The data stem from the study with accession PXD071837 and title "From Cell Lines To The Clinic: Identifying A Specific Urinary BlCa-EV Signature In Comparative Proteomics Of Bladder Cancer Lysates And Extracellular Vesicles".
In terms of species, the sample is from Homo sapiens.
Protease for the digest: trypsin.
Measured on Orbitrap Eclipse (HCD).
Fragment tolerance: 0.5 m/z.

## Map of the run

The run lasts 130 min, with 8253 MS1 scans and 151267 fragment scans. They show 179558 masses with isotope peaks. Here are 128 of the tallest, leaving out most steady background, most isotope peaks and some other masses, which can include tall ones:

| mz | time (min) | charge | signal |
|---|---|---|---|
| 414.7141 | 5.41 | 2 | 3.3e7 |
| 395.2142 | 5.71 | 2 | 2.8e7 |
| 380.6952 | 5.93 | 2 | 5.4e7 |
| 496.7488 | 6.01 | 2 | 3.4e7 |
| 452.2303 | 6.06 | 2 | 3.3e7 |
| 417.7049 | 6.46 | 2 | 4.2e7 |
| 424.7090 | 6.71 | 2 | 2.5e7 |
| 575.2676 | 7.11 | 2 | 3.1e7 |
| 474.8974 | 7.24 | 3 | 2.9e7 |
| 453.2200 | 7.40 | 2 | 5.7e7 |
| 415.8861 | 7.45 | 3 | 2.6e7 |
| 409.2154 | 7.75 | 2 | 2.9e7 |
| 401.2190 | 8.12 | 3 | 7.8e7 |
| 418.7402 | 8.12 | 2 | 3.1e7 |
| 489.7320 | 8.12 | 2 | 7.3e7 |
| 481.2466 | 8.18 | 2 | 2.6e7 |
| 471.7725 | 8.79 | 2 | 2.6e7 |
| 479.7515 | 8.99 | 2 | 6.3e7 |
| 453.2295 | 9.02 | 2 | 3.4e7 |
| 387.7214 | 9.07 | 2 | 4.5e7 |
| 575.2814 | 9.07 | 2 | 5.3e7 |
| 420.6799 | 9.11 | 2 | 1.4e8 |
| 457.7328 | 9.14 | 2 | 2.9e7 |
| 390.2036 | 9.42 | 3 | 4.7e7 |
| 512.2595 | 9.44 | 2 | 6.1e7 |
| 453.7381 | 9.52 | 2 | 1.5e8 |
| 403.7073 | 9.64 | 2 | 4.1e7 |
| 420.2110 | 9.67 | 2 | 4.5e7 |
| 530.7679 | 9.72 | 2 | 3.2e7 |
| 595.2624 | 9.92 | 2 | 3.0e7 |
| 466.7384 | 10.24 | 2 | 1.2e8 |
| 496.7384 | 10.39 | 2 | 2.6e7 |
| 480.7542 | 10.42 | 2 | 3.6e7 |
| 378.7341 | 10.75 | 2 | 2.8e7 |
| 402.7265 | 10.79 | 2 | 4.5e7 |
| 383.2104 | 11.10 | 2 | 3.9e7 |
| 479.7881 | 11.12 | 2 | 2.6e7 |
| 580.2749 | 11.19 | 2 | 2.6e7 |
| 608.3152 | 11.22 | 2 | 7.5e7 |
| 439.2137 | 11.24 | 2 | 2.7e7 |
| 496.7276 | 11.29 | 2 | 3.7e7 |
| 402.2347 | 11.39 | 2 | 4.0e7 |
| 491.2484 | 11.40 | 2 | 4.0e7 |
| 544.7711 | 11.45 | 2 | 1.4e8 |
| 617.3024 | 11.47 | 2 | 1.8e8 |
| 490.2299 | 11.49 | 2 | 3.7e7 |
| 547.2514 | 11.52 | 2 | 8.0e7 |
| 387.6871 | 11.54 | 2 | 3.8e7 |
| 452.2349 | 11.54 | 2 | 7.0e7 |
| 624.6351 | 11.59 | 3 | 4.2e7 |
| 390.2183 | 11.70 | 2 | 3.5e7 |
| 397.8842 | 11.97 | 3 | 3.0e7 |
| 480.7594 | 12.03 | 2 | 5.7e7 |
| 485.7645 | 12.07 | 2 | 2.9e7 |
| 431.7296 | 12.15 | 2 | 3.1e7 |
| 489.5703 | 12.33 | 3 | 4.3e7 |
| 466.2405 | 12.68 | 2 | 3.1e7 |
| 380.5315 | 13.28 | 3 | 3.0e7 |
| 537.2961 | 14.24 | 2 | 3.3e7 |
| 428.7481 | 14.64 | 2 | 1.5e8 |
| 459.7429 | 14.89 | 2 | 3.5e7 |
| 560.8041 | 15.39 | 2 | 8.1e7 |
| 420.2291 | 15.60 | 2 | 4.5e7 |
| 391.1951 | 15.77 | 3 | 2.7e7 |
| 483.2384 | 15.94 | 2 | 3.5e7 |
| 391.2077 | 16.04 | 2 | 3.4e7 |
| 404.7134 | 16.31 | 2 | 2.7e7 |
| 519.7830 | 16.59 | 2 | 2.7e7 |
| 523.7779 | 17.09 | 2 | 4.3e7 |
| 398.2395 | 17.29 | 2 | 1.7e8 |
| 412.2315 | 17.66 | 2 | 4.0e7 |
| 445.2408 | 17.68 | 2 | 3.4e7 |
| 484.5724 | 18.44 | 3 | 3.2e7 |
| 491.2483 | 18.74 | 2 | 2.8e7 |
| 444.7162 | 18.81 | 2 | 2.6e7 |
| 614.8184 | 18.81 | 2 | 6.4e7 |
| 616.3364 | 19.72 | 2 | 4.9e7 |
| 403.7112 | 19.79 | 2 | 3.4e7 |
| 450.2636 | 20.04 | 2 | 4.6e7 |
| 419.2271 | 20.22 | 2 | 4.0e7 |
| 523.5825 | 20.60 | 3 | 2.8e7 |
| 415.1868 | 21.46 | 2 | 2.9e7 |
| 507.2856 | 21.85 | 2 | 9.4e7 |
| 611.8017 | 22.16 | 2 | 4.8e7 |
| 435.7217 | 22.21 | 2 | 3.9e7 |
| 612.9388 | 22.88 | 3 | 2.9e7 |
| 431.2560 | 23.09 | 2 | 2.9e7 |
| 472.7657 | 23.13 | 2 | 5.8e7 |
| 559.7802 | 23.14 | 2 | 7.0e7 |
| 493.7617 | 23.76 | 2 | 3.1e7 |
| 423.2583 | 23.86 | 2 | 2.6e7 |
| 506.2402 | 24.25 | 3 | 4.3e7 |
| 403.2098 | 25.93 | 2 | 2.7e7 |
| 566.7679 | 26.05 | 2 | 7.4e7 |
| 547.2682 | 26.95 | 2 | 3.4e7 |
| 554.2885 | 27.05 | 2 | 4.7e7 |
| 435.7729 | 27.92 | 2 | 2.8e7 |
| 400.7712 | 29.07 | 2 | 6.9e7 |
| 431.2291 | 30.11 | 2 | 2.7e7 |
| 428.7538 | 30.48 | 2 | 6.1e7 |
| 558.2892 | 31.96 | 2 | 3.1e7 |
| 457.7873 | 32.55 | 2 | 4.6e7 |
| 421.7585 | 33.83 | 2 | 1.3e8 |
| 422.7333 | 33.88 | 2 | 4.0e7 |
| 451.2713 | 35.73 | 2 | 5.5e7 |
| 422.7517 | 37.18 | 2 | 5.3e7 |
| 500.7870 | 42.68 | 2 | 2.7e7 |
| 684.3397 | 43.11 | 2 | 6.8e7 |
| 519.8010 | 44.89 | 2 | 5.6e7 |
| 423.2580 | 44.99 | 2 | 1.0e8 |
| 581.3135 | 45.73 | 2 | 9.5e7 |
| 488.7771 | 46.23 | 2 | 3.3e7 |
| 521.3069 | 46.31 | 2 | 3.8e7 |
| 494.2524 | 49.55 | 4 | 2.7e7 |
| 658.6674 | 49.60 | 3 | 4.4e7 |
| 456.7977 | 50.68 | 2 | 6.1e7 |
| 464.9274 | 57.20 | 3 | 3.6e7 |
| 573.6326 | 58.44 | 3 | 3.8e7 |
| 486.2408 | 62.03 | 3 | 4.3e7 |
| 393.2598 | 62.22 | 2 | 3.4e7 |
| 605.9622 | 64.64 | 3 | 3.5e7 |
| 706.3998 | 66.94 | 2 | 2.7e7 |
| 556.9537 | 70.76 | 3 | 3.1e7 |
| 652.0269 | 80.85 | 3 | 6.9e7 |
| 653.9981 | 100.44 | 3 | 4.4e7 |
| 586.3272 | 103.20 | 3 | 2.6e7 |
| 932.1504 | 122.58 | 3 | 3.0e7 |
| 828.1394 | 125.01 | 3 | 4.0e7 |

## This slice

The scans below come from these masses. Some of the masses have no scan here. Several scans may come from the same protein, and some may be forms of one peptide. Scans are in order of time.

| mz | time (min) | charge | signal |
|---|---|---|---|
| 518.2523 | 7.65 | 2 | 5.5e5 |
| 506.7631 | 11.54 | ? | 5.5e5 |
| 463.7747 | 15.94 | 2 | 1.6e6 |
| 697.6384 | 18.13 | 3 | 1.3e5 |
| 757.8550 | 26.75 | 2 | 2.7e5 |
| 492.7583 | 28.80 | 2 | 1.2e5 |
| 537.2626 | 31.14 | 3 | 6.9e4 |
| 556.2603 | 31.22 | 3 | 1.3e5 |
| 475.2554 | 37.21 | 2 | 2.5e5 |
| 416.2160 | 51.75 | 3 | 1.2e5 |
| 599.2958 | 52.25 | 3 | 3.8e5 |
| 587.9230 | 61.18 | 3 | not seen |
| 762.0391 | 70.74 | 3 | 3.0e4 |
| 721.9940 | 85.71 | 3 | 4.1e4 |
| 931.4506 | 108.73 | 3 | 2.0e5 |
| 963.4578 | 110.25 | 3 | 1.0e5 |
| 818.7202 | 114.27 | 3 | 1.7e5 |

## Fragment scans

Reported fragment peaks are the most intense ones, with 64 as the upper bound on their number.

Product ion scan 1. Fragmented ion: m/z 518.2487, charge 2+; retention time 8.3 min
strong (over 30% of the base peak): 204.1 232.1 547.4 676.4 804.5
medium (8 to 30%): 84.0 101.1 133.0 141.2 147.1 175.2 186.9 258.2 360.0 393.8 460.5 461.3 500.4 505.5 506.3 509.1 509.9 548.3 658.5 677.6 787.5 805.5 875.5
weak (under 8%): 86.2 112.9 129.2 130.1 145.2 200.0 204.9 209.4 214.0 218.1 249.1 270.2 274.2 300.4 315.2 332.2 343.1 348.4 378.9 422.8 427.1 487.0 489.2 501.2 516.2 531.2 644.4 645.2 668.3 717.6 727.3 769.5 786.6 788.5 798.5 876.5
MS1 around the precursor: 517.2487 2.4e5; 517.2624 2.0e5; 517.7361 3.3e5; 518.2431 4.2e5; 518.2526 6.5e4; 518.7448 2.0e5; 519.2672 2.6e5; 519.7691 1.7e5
Peak annotations: 175.2 = y1+ +R; 274.2 = y2+ +V; 547.4 = y5+ +SSV; 676.4 = y6+ +E; 804.5 = y7+ +Q; 875.5 = y8+ +A; 232.1 = b2+ +C(+57.02)A; 360.0 = b3+ +Q; 489.2 = b4+ +E; 658.5 = y6-H2O+; 787.5 = y7-NH3+; 393.8 = y7-H2O++; 214.0 = b2-H2O+; 343.1 = b3-NH3+; 133.0 = a1+; 204.1 = a2+; 332.2 = a3+; 509.1 = prec-H2O++; 677.6 = y6+ M+1; 788.5 = y7-NH3+ M+1; 805.5 = y7+ M+1; 876.5 = y8+ M+1
Proposed peptides:
1. C(+57.02)AQESSVVR - 99%
From: Tissue-type plasminogen activator (PLAT, P00750)

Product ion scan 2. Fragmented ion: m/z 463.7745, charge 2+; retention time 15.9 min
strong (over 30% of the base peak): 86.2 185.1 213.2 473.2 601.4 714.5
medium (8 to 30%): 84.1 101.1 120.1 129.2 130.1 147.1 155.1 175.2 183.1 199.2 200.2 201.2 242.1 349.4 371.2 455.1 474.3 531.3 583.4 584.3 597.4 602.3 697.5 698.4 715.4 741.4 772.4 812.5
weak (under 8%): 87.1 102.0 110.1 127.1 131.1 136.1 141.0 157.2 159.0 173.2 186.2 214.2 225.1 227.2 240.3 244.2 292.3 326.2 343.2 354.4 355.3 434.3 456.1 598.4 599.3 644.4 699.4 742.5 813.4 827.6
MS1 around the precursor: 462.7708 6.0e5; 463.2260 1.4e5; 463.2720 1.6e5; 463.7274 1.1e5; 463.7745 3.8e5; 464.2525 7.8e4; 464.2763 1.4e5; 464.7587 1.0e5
Peak annotations: 175.2 = y1+ +R; 473.2 = y4+ +PSN; 601.4 = y5+ +Q; 714.5 = y6+ +I; 827.6 = y7+ +L; 213.2 = b2+ +VL; 326.2 = b3+ +I; 157.2 = y1-H2O+; 583.4 = y5-H2O+; 697.5 = y6-NH3+; 185.1 = a2+; 86.2 = L/I immonium; 474.3 = y4+ M+1; 602.3 = y5+ M+1; 715.4 = y6+ M+1
Proposed peptides:
1. VLIQPSNR - 90%
From: Alpha-aminoadipic semialdehyde synthase, mitochondrial (AASS, Q9UDR5)

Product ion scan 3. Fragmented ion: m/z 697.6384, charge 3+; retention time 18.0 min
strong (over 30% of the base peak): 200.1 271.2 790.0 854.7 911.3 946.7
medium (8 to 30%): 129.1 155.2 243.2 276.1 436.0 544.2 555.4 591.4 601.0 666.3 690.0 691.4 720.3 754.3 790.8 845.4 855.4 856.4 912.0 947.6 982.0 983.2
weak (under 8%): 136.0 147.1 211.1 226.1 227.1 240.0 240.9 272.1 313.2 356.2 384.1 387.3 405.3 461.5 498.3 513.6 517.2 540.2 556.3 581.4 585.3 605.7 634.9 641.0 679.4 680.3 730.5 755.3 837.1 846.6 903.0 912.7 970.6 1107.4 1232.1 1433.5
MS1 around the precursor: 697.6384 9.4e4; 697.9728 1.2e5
Peak annotations: 147.1 = y1+ +K; 276.1 = y2+ +E; 405.3 = y3+ +E; 591.4 = y5+ +GE; 720.3 = y6+ +E; 1107.4 = y9+ +EEE; 690.0 = y11++ +DR; 754.3 = y12++ +E; 790.0 = y13++ +A; 854.7 = y14++ +E; 911.3 = y15++ +I; 946.7 = y16++ +A; 982.0 = y17++ +A; 129.1 = b2+ +GA; 200.1 = b3+ +A; 271.2 = b4+ +A; 384.1 = b5+ +I; 387.3 = y3-H2O+; 517.2 = y4-NH3+; 845.4 = y14-H2O++; 243.2 = a4+
Proposed peptides:
1. GAAAIEAEDREEEEGEEEK - 99%
From: Piezo-type mechanosensitive ion channel component 1 (PIEZO1, Q92508)

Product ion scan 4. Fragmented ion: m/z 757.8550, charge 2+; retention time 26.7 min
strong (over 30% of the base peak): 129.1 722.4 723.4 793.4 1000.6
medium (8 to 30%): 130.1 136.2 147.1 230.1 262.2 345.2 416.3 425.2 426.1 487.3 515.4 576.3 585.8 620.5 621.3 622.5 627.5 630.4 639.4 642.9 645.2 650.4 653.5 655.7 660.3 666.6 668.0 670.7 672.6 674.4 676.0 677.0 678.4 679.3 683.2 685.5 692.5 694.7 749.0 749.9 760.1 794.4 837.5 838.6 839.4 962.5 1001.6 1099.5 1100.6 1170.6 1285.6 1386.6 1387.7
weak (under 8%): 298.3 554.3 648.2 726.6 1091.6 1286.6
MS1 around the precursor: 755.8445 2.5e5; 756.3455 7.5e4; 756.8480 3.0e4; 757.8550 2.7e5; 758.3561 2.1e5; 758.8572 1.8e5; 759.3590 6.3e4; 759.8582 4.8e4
Peak annotations: 147.1 = y1+ +K; 262.2 = y2+ +D; 425.2 = y3+ +Y; 554.3 = y4+ +E; 722.4 = y6+ +PA; 837.5 = y7+ +D; 1000.6 = y8+ +Y; 1099.5 = y9+ +V; 1170.6 = y10+ +A; 585.8 = y10++; 1285.6 = y11+ +D; 1386.6 = y12+ +T; 230.1 = b2+ +KT; 345.2 = b3+ +D; 416.3 = b4+ +A; 515.4 = b5+ +V; 678.4 = b6+ +Y; 793.4 = b7+ +D; 627.5 = b11++; 129.1 = y1-H2O+; 660.3 = b6-H2O+; 487.3 = a5+; 650.4 = a6+; 749.0 = prec-H2O++; 136.2 = Y immonium; 723.4 = y6+ M+1; 838.6 = y7+ M+1; 1001.6 = y8+ M+1; 1286.6 = y11+ M+1
Proposed peptides:
1. KTDAVYDPAEYDK - 99%
From: Alpha-aminoadipic semialdehyde synthase, mitochondrial (AASS, Q9UDR5)

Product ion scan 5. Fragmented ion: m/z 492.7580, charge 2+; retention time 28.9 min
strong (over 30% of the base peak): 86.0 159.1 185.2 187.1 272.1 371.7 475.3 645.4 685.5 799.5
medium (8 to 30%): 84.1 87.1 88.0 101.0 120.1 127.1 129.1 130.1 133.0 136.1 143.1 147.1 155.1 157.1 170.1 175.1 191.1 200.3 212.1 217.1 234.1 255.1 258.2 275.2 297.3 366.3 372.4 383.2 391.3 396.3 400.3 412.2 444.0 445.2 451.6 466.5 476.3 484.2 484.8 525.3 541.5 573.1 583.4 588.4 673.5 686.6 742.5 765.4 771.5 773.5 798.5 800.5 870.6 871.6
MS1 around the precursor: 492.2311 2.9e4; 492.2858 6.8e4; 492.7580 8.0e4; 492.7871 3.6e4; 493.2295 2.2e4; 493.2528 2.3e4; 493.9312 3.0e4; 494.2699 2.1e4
Peak annotations: 147.1 = y1+ +K; 275.2 = y2+ +Q; 412.2 = y3+ +H; 525.3 = y4+ +L; 685.5 = y5+ +C(+57.02); 798.5 = y6+ +L; 573.1 = b4+; 129.1 = y1-H2O+; 258.2 = y2-NH3+; 272.1 = a2+; 86.0 = L/I immonium; 686.6 = y5+ M+1
Proposed peptides:
1. WLC(+57.02)LHQK - 99%
From: Mitochondrial ribonuclease P catalytic subunit (PRORP, O15091)

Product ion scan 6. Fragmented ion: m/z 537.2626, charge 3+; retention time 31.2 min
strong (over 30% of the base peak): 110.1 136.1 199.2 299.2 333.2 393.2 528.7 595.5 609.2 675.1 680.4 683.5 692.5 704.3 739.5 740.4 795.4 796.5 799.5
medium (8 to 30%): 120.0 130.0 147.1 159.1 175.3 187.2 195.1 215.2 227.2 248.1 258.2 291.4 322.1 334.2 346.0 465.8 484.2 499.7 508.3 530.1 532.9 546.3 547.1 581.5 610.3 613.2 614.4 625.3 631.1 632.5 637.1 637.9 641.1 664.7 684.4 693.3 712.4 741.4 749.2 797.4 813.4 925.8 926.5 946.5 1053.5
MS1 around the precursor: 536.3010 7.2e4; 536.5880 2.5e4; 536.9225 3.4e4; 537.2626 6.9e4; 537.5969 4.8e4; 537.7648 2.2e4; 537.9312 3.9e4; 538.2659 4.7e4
Peak annotations: 322.1 = y2+ +FR; 393.2 = y3+ +A; 508.3 = y4+ +D; 680.4 = y6+ +AT; 795.4 = y7+ +D; 595.5 = y11++; 692.5 = y13++ +GH; 749.2 = y14++ +I; 227.2 = b2+ +LI; 465.8 = b9++; 199.2 = a2+; 609.2 = y5+ or b12++; 110.1 = H immonium; 120.0 = F immonium
Proposed peptides:
1. LIGHHGAEDATDAFR - 99%
From: Fatty acid desaturase 3 (FADS3, Q9Y5Q0)

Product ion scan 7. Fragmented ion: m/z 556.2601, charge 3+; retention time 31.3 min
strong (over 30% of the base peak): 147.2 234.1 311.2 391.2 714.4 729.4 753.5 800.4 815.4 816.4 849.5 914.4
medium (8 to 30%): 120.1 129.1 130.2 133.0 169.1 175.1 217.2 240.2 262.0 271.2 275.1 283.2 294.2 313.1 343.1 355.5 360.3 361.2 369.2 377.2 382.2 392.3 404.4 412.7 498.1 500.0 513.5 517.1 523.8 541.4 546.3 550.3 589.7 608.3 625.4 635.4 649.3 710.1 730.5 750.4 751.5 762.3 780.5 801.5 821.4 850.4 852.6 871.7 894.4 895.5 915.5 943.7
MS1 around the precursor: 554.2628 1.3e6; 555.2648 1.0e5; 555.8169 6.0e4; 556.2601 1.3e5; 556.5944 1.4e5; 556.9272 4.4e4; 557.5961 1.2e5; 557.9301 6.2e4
Peak annotations: 147.2 = y1+ +K; 294.2 = y2+ +F; 391.2 = y3+ +P; 714.4 = y5+ +C(+57.02)Y; 815.4 = y6+ +T; 914.4 = y7+ +V; 369.2 = b4+; 625.4 = b6+ +QQ; 377.2 = b7++ +Q; 129.1 = y1-H2O+; 608.3 = b6-NH3+; 550.3 = prec-H2O+++; 120.1 = F immonium; 392.3 = y3+ M+1; 816.4 = y6+ M+1; 915.5 = y7+ M+1
Proposed peptides:
1. GSSHQQQVTC(+57.02)YPFK - 99%
From: Protein O-mannosyl-transferase 1 (POMT1, Q9Y6A1)

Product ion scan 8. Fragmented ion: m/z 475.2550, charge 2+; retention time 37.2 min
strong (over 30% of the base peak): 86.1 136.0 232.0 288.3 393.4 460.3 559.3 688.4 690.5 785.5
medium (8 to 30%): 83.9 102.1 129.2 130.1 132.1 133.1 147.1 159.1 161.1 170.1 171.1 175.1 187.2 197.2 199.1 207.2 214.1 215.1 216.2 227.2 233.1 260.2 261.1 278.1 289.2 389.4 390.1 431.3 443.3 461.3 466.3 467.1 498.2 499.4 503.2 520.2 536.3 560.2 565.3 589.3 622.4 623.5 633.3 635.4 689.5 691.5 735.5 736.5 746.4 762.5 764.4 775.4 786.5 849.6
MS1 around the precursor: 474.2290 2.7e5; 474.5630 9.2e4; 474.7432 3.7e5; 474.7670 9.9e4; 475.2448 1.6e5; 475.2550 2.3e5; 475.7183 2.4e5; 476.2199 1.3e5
Peak annotations: 147.1 = y1+ +K; 589.3 = y5+; 690.5 = y6+ +T; 129.2 = y1-H2O+; 559.3 = b5-H2O+; 133.1 = a1+; 232.0 = a2+; 260.2 = b2+ or y2+; 466.3 = prec-H2O++; 86.1 = L/I immonium; 560.2 = b5-H2O+ M+1; 691.5 = y6+ M+1
Proposed peptides:
1. C(+57.02)VTSELLK - 55%

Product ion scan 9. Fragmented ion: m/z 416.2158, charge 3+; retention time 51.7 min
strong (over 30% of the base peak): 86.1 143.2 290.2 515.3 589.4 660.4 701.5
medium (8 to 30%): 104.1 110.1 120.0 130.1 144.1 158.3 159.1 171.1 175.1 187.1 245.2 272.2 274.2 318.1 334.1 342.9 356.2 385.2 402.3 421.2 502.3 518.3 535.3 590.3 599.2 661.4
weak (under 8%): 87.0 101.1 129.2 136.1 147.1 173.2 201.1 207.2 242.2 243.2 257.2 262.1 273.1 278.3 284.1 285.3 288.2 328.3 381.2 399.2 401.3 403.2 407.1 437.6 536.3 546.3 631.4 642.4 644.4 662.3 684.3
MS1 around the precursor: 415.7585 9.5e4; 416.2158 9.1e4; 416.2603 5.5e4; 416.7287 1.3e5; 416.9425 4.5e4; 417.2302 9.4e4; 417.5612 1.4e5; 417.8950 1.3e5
Peak annotations: 175.1 = y1+ +R; 274.2 = y2+ +V; 421.2 = y3+ +F; 535.3 = y4+ +N; 356.2 = b3+ +AFH; 599.2 = b5+ +QD; 201.1 = b2-H2O+; 86.1 = L/I immonium; 110.1 = H immonium; 120.0 = F immonium
Proposed peptides:
1. AFHQDLNFVR - 98%
From: Fatty acid desaturase 3 (FADS3, Q9Y5Q0)

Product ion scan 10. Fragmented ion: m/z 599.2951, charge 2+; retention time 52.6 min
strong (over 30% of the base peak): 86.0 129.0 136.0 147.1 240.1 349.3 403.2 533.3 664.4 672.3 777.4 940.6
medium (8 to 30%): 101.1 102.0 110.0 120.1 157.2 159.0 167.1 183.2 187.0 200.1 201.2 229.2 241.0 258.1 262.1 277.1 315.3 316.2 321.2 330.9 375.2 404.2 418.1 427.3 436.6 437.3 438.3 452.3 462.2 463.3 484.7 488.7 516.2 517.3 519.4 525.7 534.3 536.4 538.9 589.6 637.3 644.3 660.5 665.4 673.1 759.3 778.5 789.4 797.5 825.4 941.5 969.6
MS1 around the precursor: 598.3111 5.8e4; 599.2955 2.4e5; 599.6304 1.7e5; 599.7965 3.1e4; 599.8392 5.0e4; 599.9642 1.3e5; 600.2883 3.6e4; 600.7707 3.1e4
Peak annotations: 147.1 = y1+ +K; 262.1 = y2+ +D; 349.3 = y3+ +S; 462.2 = y4+ +I; 533.3 = y5+ +A; 664.4 = y6+ +M; 777.4 = y7+ +L; 940.6 = y8+ +Y; 258.1 = b2+ +EQ; 534.3 = b4+ +YL; 240.1 = b2-H2O+; 403.2 = b3-H2O+; 516.2 = b4-H2O+; 102.0 = a1+; 637.3 = a5+; 86.0 = L/I immonium; 136.0 = Y immonium; 778.5 = y7+ M+1; 941.5 = y8+ M+1
Proposed peptides:
1. EQYLMAISDK - 99%
From: Golgin subfamily B member 1 (GOLGB1, Q14789)

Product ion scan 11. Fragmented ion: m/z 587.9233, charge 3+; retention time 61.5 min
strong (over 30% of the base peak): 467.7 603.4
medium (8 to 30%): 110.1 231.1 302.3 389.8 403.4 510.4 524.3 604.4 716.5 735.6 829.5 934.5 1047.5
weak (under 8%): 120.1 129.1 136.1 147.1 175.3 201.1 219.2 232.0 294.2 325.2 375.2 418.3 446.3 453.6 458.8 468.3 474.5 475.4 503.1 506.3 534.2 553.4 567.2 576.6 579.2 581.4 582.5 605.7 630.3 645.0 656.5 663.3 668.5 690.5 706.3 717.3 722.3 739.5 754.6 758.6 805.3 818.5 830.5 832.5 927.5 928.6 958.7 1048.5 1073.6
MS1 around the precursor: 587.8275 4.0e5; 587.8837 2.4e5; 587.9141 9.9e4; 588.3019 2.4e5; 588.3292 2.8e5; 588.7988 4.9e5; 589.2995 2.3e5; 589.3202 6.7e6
Peak annotations: -
Proposed peptides: no peptide assigned

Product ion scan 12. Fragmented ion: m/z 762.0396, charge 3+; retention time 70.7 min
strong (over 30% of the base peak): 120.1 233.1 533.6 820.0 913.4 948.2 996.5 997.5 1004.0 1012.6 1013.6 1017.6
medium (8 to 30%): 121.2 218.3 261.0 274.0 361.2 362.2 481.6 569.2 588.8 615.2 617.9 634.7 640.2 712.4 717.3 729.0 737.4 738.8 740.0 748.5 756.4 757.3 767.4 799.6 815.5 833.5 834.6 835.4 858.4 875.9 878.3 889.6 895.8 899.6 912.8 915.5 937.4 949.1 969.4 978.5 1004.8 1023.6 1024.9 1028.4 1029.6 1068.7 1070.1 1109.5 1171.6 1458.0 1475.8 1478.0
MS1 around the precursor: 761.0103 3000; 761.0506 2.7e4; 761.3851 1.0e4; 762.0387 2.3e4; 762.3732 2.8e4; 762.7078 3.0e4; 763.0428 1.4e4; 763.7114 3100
Peak annotations: 274.0 = y2+ +VR; 361.2 = y3+ +S; 833.5 = y8+; 996.5 = y9+ +Y; 1109.5 = y10+ +L; 1475.8 = y13+ +N(+0.98)NH; 738.8 = y13++; 820.0 = y14++ +Y; 912.8 = y16++ +GQ; 948.2 = y17++ +A; 1012.6 = y18++ +E; 261.0 = b2+ +FI; 815.5 = y8-H2O+; 978.5 = y9-H2O+; 717.3 = b12-H2O++; 233.1 = a2+; 362.2 = a3+; 756.4 = prec-H2O+++; 120.1 = F immonium; 997.5 = y9+ M+1
Proposed peptides:
1. FIEAGQYN(+0.98)NHLYGTSVQSVR - 50%
2. FIEAGQYNN(+0.98)HLYGTSVQSVR - 45%
The peaks do not settle the modification site.
From: Disks large homolog 1 (DLG1, Q12959)

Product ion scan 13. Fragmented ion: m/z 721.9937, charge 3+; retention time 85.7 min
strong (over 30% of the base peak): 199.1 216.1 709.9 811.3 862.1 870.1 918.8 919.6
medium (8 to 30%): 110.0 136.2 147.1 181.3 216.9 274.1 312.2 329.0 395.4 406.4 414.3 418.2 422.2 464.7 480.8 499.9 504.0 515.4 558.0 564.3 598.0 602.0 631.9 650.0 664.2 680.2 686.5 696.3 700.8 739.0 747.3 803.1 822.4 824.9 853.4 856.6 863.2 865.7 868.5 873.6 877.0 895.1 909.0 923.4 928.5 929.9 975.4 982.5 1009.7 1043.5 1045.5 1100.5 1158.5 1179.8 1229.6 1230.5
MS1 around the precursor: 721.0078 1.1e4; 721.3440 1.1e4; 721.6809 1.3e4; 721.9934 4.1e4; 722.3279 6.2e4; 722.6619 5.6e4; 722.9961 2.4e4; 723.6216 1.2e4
Peak annotations: 147.1 = y1+ +K; 418.2 = y4+ +SPS; 928.5 = y8+; 1043.5 = y9+ +D; 1229.6 = y10+ +W; 862.1 = y14++; 918.8 = y15++ +L; 216.1 = b2+ +SQ; 822.4 = b7+; 1009.7 = b17++; 199.1 = b2-NH3+; 312.2 = b3-NH3+; 747.3 = b6-H2O+; 414.3 = a4+; 110.0 = H immonium; 136.2 = Y immonium
Proposed peptides:
1. SQLLC(+57.02)YGLWDHEEDSPSK - 99%
From: Piezo-type mechanosensitive ion channel component 1 (PIEZO1, Q92508)

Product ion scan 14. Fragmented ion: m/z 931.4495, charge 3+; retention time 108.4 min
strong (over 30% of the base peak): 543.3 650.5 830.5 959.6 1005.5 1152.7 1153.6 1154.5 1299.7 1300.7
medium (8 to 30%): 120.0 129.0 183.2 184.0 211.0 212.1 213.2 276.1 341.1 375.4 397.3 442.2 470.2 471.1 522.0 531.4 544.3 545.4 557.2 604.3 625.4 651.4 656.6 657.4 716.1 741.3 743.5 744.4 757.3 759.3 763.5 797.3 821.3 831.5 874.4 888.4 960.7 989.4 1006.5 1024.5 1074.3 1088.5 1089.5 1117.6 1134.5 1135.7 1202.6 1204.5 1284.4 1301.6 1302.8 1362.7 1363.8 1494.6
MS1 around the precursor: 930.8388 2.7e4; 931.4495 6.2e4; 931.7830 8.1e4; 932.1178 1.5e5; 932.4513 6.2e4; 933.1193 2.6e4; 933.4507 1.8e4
Peak annotations: 276.1 = y2+ +EK; 375.4 = y3+ +V; 543.3 = y5+ +PA; 656.6 = y6+ +L; 743.5 = y7+ +S; 830.5 = y8+ +S; 959.6 = y9+ +E; 1088.5 = y10+ +E; 1202.6 = y11+ +N; 1299.7 = y12+ +P; 650.5 = y12++; 716.1 = y13++ +M; 821.3 = y15++ +PL; 604.3 = b5+; 1005.5 = b9+; 1362.7 = b12+ +FPL; 763.5 = y14-H2O++; 1134.5 = b10-H2O+; 1152.7 = y21++ or b10+; 120.0 = F immonium; 544.3 = y5+ M+1; 657.4 = y6+ M+1; 831.5 = y8+ M+1; 960.7 = y9+ M+1; 1006.5 = b9+ M+1; 1089.5 = y10+ M+1; 1300.7 = y12+ M+1; 1363.8 = b12+ M+1
Proposed peptides:
1. VFLEDTGQDFPLMPNEESSLPAVEK - 99%
From: Golgin subfamily B member 1 (GOLGB1, Q14789)

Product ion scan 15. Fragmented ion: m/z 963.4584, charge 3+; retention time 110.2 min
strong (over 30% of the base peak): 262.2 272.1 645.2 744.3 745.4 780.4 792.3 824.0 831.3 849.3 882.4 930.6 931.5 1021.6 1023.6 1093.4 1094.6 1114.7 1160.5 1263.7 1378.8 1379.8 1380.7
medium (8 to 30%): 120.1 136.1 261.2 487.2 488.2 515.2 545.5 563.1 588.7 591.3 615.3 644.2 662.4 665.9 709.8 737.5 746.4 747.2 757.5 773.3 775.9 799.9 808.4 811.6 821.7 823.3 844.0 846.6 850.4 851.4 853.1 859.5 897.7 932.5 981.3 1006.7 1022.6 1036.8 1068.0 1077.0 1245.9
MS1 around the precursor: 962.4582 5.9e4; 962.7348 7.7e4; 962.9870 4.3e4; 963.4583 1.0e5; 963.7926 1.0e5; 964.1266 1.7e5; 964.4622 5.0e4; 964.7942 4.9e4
Peak annotations: 272.1 = y2+ +PR; 487.2 = y4+ +NT; 615.3 = y5+ +Q; 744.3 = y6+ +E; 930.6 = y7+ +W; 1093.4 = y8+ +Y; 1263.7 = y10+ +GI; 1378.8 = y11+ +N(+0.98); 262.2 = b2+ +FN; 591.3 = b5+ +TDI; 662.4 = b6+ +A; 1023.6 = b9+ +PYT; 737.5 = y12-H2O++; 120.1 = F immonium; 136.1 = Y immonium; 931.5 = y7+ M+1; 1094.6 = y8+ M+1
Proposed peptides:
1. FNTDIAPYTTC(+57.02)LIN(+0.98)GIYWEQNTPR - 99%
From: Alpha-aminoadipic semialdehyde synthase, mitochondrial (AASS, Q9UDR5)

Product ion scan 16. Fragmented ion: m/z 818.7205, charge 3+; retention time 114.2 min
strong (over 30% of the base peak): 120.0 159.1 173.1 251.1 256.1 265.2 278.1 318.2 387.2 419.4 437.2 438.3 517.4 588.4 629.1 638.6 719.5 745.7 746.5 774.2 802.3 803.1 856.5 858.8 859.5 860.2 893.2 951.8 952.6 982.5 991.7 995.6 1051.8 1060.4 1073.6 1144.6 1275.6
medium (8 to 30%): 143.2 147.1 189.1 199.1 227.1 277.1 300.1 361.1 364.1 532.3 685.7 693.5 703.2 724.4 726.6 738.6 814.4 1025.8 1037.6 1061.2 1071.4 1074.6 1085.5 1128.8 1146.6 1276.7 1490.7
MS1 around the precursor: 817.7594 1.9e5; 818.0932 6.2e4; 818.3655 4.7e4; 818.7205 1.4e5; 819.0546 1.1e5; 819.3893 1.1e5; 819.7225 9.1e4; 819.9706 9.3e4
Peak annotations: 147.1 = y1+ +K; 719.5 = y7+; 856.5 = y8+ +H; 1073.6 = y10+ +GC(+57.02); 1144.6 = y11+ +A; 1275.6 = y12+ +M; 638.6 = y12++; 1490.7 = y14+ +SQ; 745.7 = y14++; 802.3 = y15++ +I; 951.8 = y17++ +WI; 995.6 = y18++ +S; 1060.4 = y19++ +E; 189.1 = b2+ +TS; 300.1 = y3-NH3+; 693.5 = y13-H2O++; 318.2 = b3-H2O+; 120.0 = F immonium; 159.1 = W immonium; 1074.6 = y10+ M+1; 1276.7 = y12+ M+1
Proposed peptides:
1. TSFESWIISQMAGC(+57.02)HSSIDVAK - 99%
From: Mitochondrial ribonuclease P catalytic subunit (PRORP, O15091)

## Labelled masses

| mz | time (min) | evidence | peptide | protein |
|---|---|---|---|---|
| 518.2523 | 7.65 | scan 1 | C(+57.02)AQESSVVR | PLAT |
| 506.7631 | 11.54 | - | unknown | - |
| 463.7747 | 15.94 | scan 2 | VLIQPSNR | AASS |
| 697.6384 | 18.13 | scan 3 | GAAAIEAEDREEEEGEEEK | PIEZO1 |
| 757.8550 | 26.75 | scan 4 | KTDAVYDPAEYDK | AASS |
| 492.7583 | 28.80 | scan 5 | WLC(+57.02)LHQK | PRORP |
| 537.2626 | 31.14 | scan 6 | LIGHHGAEDATDAFR | FADS3 |
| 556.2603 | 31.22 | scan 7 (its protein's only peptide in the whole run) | GSSHQQQVTC(+57.02)YPFK | POMT1 (rests on one peptide) |
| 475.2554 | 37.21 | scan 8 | C(+57.02)VTSELLK (uncertain) | - |
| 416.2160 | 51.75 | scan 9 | AFHQDLNFVR | FADS3 |
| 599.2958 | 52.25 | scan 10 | EQYLMAISDK | GOLGB1 |
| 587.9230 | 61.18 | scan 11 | unknown | - |
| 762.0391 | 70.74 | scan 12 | FIEAGQYN(+0.98)NHLYGTSVQSVR (site uncertain) | DLG1 |
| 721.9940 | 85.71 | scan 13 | SQLLC(+57.02)YGLWDHEEDSPSK | PIEZO1 |
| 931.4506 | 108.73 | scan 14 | VFLEDTGQDFPLMPNEESSLPAVEK | GOLGB1 |
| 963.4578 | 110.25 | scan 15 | FNTDIAPYTTC(+57.02)LIN(+0.98)GIYWEQNTPR | AASS |
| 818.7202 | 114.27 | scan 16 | TSFESWIISQMAGC(+57.02)HSSIDVAK | PRORP |

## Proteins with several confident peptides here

- Scans 2, 4 and 15: 3 peptides of Alpha-aminoadipic semialdehyde synthase, mitochondrial (AASS, Q9UDR5). These scans cover residues 57-64, 274-286 and 295-318 of its 926 residues.
- Scans 3 and 13: 2 peptides of Piezo-type mechanosensitive ion channel component 1 (PIEZO1, Q92508). These scans cover residues 1798-1815 and 1885-1903 of its 2521 residues.
- Scans 5 and 16: 2 peptides of Mitochondrial ribonuclease P catalytic subunit (PRORP, O15091). These scans cover residues 138-159 and 576-582 of its 583 residues.
- Scans 6 and 9: 2 peptides of Fatty acid desaturase 3 (FADS3, Q9Y5Q0). These scans cover residues 61-85 of its 445 residues.
- Scans 10 and 14: 2 peptides of Golgin subfamily B member 1 (GOLGB1, Q14789). These scans cover residues 613-637 and 2968-2977 of its 3259 residues.